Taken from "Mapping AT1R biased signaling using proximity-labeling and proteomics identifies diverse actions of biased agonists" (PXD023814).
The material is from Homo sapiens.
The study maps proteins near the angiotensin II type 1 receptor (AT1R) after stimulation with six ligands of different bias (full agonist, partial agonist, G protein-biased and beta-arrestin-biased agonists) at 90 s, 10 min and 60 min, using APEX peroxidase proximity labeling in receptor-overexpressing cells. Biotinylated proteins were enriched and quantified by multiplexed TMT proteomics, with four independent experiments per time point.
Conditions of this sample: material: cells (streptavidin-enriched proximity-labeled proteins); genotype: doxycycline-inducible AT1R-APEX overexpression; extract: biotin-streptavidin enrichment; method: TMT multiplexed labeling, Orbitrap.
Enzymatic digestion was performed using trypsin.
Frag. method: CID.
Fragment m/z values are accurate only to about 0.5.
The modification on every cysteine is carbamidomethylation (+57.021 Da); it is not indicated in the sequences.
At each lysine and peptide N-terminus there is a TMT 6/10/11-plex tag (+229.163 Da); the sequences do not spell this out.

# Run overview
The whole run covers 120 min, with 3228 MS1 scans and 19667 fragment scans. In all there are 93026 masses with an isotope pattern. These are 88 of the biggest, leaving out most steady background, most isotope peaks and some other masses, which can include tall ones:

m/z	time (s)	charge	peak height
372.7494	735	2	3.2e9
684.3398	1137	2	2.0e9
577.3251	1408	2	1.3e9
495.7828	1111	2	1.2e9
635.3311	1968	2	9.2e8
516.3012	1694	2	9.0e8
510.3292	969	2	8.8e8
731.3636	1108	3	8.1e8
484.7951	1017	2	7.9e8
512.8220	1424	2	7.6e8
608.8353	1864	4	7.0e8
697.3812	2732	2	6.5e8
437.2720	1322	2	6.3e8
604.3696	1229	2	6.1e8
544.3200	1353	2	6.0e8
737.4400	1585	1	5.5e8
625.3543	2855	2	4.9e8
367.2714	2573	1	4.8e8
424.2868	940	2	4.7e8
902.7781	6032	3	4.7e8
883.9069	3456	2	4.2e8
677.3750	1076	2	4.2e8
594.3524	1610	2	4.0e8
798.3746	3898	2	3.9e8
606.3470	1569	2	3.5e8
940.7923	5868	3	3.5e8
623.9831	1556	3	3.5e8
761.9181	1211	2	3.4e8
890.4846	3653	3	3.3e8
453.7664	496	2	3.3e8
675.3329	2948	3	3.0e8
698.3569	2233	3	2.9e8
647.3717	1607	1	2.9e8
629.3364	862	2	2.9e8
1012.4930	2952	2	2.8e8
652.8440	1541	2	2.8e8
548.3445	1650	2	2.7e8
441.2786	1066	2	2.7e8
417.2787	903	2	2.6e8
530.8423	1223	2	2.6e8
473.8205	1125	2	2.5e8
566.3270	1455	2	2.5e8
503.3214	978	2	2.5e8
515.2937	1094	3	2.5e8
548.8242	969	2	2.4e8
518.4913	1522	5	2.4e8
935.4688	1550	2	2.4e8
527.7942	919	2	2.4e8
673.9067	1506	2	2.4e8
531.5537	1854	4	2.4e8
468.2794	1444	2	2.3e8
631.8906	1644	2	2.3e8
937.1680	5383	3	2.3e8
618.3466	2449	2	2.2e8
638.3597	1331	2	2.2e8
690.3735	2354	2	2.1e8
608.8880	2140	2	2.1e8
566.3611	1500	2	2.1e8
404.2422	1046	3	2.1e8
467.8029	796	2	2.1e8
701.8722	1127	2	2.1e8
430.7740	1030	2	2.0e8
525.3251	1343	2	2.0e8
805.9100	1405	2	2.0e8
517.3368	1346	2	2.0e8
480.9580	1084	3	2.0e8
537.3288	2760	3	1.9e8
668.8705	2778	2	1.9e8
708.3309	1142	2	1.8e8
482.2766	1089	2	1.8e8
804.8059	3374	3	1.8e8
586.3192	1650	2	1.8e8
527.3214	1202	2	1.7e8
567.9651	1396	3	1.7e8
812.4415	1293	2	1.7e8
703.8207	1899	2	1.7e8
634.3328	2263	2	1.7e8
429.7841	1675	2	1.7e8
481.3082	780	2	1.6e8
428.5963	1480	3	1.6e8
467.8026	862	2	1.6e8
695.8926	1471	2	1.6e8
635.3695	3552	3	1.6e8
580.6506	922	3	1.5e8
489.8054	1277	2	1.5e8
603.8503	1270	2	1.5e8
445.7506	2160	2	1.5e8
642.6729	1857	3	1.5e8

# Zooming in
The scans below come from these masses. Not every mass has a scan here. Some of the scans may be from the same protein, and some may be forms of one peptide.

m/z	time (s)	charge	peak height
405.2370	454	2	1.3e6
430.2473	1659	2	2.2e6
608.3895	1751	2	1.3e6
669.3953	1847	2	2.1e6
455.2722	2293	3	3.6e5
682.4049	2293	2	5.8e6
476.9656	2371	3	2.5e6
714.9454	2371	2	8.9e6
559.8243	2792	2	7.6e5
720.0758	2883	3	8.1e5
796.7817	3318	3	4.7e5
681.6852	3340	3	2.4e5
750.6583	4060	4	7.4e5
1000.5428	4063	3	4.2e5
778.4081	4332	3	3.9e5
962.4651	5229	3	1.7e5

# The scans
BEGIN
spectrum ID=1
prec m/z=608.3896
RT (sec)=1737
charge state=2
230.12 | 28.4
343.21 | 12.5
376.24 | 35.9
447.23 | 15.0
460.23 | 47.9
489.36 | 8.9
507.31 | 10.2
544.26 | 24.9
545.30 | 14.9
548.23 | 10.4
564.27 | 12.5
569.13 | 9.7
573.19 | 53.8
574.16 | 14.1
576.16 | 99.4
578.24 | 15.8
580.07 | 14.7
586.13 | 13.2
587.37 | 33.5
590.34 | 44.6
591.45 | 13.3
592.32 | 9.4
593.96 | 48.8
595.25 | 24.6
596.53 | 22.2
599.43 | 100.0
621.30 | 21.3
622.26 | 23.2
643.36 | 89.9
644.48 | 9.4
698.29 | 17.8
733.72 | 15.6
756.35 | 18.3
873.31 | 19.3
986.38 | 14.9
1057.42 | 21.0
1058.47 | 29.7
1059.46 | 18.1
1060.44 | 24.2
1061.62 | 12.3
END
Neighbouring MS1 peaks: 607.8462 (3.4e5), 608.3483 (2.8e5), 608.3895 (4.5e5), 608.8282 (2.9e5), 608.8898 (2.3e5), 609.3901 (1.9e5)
Candidates: {"TEIPVAK": "medium"}
Source protein: Intersectin-2 (ITSN2, Q9NZM3), if the peptide is right
Peaks accounted for:
- y1, 376.24
- y2, 447.23
- b2, 460.23
- b3, 573.19
- b3+i, 574.16
- parent-H2O²⁺, 599.43
- y4, 643.36
- y4+i, 644.48
- y5, 756.35

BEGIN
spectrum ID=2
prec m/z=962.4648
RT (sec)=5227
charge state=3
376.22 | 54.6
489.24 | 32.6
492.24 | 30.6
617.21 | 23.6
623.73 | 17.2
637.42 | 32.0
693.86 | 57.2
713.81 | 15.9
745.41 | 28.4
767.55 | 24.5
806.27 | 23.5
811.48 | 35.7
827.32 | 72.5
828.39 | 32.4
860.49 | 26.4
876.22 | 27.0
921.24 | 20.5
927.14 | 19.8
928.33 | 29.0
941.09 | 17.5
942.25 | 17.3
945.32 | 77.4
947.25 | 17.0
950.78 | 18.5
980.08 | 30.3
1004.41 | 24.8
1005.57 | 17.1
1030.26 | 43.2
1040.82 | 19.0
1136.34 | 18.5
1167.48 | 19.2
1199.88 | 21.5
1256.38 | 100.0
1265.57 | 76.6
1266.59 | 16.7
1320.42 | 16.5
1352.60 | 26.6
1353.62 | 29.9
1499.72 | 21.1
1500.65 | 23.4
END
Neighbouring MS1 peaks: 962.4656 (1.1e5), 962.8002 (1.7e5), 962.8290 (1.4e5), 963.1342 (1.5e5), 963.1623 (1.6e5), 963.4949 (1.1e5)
Candidates: {"FDTPHPEGYLFGENMDLNFLGSR": "fairly high"}
Source protein: E3 ubiquitin-protein ligase MGRN1 (MGRN1, O60291)
Peaks accounted for:
- b2, 492.24
- b9²⁺, 637.42
- b10²⁺, 693.86
- b11²⁺, 767.55
- y7, 806.27
- b5, 827.32
- b5+i, 828.39
- b13²⁺, 860.49
- y8, 921.24
- y18²⁺, 1030.26
- b16²⁺, 1040.82
- y12, 1352.60
- y13, 1499.72
- y13+i, 1500.65

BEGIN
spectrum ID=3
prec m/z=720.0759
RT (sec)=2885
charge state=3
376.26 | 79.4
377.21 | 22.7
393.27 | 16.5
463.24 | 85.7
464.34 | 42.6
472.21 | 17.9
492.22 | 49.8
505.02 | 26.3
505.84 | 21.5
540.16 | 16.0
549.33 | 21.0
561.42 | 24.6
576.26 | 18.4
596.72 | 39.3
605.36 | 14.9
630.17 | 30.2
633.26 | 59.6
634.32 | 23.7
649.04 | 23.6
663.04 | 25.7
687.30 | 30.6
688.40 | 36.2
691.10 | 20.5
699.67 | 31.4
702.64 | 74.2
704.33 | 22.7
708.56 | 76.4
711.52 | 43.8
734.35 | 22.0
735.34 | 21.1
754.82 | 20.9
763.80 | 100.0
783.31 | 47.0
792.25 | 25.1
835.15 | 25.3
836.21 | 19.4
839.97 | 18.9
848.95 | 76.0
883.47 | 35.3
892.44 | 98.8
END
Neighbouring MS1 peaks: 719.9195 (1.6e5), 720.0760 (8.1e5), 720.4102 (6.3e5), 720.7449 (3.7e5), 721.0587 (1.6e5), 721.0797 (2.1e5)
Candidates: {"EASLGPPGASLSQTGLSK": "fairly high"}
Source protein: Semaphorin-6A (SEMA6A, Q9H2E6)
Peaks accounted for:
- y1, 376.26
- y1+i, 377.21
- y2, 463.24
- y3, 576.26
- b11²⁺, 605.36
- b4, 630.17
- y4, 633.26
- y4+i, 634.32
- b12²⁺, 649.04
- b5, 687.30
- y5, 734.35
- b14²⁺, 763.80
- b15²⁺, 792.25
- b16²⁺, 848.95
- b17²⁺, 892.44

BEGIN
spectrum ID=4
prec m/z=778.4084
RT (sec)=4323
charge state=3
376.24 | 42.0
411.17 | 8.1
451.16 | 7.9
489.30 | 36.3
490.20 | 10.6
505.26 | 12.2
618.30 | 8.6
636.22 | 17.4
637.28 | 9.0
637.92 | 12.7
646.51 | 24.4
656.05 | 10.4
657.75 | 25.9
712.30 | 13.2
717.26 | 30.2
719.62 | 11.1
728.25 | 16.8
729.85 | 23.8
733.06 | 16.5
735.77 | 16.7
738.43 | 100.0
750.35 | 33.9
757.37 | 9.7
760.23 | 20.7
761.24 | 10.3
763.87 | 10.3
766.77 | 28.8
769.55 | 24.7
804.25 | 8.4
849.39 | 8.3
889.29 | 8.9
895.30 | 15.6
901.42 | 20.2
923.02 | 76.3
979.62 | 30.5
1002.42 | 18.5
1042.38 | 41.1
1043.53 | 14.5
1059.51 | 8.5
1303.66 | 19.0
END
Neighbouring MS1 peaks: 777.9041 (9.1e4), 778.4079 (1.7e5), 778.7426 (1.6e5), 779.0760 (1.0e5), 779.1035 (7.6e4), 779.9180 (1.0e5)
Candidates: {"YATSNEFPDDTLNFIK": "fairly high"}
Source protein: Semaphorin-6A (SEMA6A, Q9H2E6)
Peaks accounted for:
- y1, 376.24
- y2, 489.30
- y2+i, 490.20
- y3-H2O, 618.30
- y3, 636.22
- y3+i, 637.28
- y9²⁺, 646.51
- y10²⁺, 719.62
- b11²⁺, 735.77
- y4, 750.35
- b13²⁺, 849.39
- b6, 895.30
- b14²⁺, 923.02
- b15²⁺, 979.62
- b7, 1042.38
- b7+i, 1043.53

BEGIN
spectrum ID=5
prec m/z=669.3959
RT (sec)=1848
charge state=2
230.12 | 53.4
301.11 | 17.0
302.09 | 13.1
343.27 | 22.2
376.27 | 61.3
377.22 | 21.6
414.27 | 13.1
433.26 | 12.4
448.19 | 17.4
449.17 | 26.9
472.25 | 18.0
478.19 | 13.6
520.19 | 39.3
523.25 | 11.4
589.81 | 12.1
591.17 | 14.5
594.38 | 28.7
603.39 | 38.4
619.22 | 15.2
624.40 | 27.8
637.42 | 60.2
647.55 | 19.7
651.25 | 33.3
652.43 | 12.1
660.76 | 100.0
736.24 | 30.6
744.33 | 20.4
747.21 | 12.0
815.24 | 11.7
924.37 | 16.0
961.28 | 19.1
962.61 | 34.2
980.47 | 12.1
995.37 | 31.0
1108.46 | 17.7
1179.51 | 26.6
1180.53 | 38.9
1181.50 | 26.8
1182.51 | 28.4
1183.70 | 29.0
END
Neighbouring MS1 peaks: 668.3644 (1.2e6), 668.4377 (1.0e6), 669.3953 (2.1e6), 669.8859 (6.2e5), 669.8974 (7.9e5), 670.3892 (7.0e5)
Candidates: {"LASNEAFK": "fairly high"}
Source protein: B-cell receptor-associated protein 31 (BCAP31, P51572)
Peaks accounted for:
- b1, 343.27
- y1, 376.27
- y1+i, 377.22
- b2, 414.27
- y2, 523.25
- y3, 594.38
- parent-H2O²⁺, 660.76
- b5, 744.33
- y6, 924.37
- b7, 962.61
- y7, 995.37

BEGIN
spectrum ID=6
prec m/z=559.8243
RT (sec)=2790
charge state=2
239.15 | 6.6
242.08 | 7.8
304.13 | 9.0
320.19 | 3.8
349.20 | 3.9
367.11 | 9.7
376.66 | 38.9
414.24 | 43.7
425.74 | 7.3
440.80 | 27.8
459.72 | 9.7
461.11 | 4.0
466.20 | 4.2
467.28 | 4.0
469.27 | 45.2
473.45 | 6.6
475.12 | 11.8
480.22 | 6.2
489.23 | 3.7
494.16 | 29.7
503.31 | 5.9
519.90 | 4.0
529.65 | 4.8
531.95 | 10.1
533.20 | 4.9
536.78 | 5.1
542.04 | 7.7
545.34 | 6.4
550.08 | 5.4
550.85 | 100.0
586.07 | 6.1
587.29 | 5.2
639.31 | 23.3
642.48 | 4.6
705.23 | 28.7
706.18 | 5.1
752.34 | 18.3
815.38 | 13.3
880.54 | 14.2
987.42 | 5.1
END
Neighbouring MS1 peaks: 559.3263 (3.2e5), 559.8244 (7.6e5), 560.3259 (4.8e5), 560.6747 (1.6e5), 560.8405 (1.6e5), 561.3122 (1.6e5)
Candidates: {"AIPQLQGY": "high"}
Source protein: Large ribosomal subunit protein eL6 (RPL6, Q02878)
Peaks accounted for:
- y2, 239.15
- y3-H2O, 349.20
- y3, 367.11
- b2, 414.24
- y4, 480.22
- parent-H2O²⁺, 550.85
- b4, 639.31
- y6, 705.23
- y6+i, 706.18
- b5, 752.34
- b6, 880.54

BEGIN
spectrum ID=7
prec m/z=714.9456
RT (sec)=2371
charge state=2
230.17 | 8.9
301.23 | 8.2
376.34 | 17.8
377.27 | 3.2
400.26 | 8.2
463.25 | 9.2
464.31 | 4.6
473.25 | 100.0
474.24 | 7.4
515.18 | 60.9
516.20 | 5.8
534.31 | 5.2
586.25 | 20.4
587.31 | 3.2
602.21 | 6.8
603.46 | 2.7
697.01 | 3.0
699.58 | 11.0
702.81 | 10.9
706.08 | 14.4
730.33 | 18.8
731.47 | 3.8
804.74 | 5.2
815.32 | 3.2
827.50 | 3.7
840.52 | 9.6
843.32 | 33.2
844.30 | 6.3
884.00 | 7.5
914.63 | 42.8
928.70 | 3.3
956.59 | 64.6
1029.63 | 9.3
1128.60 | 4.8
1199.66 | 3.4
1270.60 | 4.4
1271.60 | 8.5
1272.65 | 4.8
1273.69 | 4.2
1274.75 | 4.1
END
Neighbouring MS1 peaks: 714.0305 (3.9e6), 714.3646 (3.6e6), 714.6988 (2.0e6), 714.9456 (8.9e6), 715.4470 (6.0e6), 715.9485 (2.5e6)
Candidates: {"AVDSQILPK": "high"}
Source protein: Large ribosomal subunit protein eL6 (RPL6, Q02878)
Peaks accounted for:
- b1, 301.23
- y1, 376.34
- y1+i, 377.27
- b2, 400.26
- y2, 473.25
- y2+i, 474.24
- b3, 515.18
- b3+i, 516.20
- y3, 586.25
- y3+i, 587.31
- b4, 602.21
- y4, 699.58
- parent-H2O²⁺, 706.08
- b5, 730.33
- b5+i, 731.47
- y5, 827.50
- b6, 843.32
- b6+i, 844.30
- y6, 914.63
- a7, 928.70
- b7, 956.59
- y7, 1029.63
- y8, 1128.60

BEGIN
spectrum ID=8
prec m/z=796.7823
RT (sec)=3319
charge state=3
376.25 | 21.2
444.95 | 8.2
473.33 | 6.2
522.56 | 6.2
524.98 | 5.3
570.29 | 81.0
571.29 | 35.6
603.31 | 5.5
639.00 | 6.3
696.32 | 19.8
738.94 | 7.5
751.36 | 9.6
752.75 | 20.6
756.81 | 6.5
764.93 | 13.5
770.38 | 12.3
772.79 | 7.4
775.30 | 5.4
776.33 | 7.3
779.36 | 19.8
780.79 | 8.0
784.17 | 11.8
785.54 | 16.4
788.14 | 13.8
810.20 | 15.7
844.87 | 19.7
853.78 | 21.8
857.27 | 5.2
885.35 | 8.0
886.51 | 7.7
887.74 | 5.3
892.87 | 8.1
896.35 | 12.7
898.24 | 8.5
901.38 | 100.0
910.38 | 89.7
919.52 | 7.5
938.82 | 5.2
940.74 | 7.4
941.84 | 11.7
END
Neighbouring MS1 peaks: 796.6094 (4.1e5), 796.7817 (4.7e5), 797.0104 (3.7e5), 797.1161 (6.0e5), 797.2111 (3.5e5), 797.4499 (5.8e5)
Candidates: {"SPNHGVNLVENLDSLPPK": "high"}
Source protein: Semaphorin-6A (SEMA6A, Q9H2E6)
Peaks accounted for:
- y1, 376.25
- y2, 473.33
- b8²⁺, 524.98
- y3, 570.29
- y3+i, 571.29
- b10²⁺, 639.00
- b11²⁺, 696.32
- b12²⁺, 752.75
- y5, 770.38
- y12²⁺, 784.17
- b13²⁺, 810.20
- y6, 885.35
- b15-H2O²⁺ or b15-NH3²⁺, 901.38
- b15²⁺, 910.38

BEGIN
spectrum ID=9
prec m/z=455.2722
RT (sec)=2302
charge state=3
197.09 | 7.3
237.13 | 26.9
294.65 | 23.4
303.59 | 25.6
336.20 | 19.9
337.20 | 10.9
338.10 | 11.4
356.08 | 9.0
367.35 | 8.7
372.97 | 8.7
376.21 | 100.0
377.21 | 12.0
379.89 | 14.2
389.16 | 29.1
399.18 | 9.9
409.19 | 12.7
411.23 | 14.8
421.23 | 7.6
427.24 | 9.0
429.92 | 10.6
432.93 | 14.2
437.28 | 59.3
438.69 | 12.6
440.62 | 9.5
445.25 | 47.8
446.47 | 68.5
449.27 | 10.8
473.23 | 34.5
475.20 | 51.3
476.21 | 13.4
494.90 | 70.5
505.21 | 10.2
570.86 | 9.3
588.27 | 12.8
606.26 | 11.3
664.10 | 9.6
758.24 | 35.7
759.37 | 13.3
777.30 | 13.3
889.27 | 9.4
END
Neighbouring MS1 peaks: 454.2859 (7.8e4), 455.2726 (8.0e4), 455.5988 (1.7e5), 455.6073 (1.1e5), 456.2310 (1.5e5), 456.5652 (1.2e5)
Candidates: {"SVDGGLMVK": "fairly high"}
Source protein: Afadin (AFDN, P55196)
Peaks accounted for:
- b4²⁺, 294.65
- y3²⁺, 303.59
- y1, 376.21
- y1+i, 377.21
- y5²⁺, 389.16
- b7²⁺, 445.25
- parent-H2O³⁺, 449.27
- y2, 475.20
- y2+i, 476.21
- b8²⁺, 494.90
- b4 or y3-H2O, 588.27
- y3, 606.26
- b6, 758.24
- b6+i, 759.37
- b7, 889.27

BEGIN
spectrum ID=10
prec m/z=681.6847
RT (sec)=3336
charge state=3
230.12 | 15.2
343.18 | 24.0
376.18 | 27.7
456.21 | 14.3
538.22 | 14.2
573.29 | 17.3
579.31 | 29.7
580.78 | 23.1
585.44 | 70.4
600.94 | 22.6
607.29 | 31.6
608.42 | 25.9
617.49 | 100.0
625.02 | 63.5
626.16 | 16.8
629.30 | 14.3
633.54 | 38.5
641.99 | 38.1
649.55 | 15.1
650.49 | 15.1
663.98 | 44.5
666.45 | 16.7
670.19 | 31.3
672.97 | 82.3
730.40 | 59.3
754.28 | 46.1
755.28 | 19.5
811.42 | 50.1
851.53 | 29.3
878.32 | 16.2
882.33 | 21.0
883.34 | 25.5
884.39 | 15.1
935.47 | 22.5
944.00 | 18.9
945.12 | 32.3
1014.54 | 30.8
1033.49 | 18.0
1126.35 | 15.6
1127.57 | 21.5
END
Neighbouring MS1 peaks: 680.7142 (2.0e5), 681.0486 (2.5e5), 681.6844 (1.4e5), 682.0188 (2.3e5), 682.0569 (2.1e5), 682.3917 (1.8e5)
Candidates: {"TIYFEGADYESHLLR": "high"}
Source protein: Afadin (AFDN, P55196)
Peaks accounted for:
- y4, 538.22
- a3, 579.31
- y10²⁺, 580.78
- b3, 607.29
- y6 or b4, 754.28
- b13²⁺, 878.32
- b5, 883.34
- b5+i, 884.39
- b14²⁺, 935.47
- b8, 1126.35

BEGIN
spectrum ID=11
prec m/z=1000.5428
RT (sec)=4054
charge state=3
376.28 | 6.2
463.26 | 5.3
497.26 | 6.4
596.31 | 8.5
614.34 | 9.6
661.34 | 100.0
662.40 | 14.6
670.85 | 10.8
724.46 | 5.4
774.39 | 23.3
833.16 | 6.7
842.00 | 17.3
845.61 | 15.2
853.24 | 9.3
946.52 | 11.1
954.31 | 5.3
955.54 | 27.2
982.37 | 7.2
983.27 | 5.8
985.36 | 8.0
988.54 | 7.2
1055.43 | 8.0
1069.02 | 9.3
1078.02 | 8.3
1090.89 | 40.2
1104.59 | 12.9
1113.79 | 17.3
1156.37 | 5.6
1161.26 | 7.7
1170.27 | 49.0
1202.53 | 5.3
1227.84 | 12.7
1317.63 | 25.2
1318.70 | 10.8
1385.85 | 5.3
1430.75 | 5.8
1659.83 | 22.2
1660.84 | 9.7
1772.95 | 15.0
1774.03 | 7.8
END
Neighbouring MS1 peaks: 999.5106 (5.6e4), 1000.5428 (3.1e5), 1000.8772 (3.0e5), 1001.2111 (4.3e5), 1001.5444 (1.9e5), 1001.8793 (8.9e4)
Candidates: {"PGIVQETTFDLGGDIHSGTALPTSK": "high"}
Source protein: Afadin (AFDN, P55196)
Peaks accounted for:
- y1, 376.28
- y2, 463.26
- b3, 497.26
- b4, 596.31
- y10²⁺, 614.34
- y4, 661.34
- y4+i, 662.40
- y11²⁺, 670.85
- b5, 724.46
- y5, 774.39
- y15-H2O²⁺, 833.16
- y15²⁺, 842.00
- y6, 845.61
- b6, 853.24
- y7, 946.52
- b7, 954.31
- b16²⁺, 955.54
- y8-H2O, 985.36
- b8, 1055.43
- b19-H2O²⁺, 1069.02
- b19²⁺, 1078.02
- y9, 1090.89
- b20-H2O²⁺, 1104.59
- b20²⁺, 1113.79
- b21-H2O²⁺, 1161.26
- b21²⁺, 1170.27
- y10, 1227.84
- b10, 1317.63
- b10+i, 1318.70
- b11, 1430.75
- b14, 1659.83
- b14+i, 1660.84
- b15, 1772.95
- b15+i, 1774.03

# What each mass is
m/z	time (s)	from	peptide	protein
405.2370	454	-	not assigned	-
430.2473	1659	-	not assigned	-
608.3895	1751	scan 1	TEIPVAK (uncertain)	ITSN2, if the peptide is right
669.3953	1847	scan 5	LASNEAFK	BCAP31
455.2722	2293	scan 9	SVDGGLMVK	AFDN
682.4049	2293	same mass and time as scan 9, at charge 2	SVDGGLMVK	AFDN
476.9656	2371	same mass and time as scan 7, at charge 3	AVDSQILPK	RPL6
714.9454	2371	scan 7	AVDSQILPK	RPL6
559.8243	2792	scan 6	AIPQLQGY	RPL6
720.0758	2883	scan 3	EASLGPPGASLSQTGLSK	SEMA6A
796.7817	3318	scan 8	SPNHGVNLVENLDSLPPK	SEMA6A
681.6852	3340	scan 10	TIYFEGADYESHLLR	AFDN
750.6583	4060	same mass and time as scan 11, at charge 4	PGIVQETTFDLGGDIHSGTALPTSK	AFDN
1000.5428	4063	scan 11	PGIVQETTFDLGGDIHSGTALPTSK	AFDN
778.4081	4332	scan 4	YATSNEFPDDTLNFIK	SEMA6A
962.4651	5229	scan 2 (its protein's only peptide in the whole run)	FDTPHPEGYLFGENMDLNFLGSR	MGRN1 (rests on one peptide)

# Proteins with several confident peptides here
- Scans 3, 4 and 8: 3 peptides of Semaphorin-6A (SEMA6A, Q9H2E6). These scans cover residues 378-393, 863-880 and 885-902 of its 1030 residues.
- Scans 6 and 7: 2 peptides of Large ribosomal subunit protein eL6 (RPL6, Q02878). These scans cover residues 252-260 and 263-270 of its 288 residues.
- Scans 9, 10 and 11: 3 peptides of Afadin (AFDN, P55196). These scans cover residues 512-520, 526-550 and 978-992 of its 1824 residues.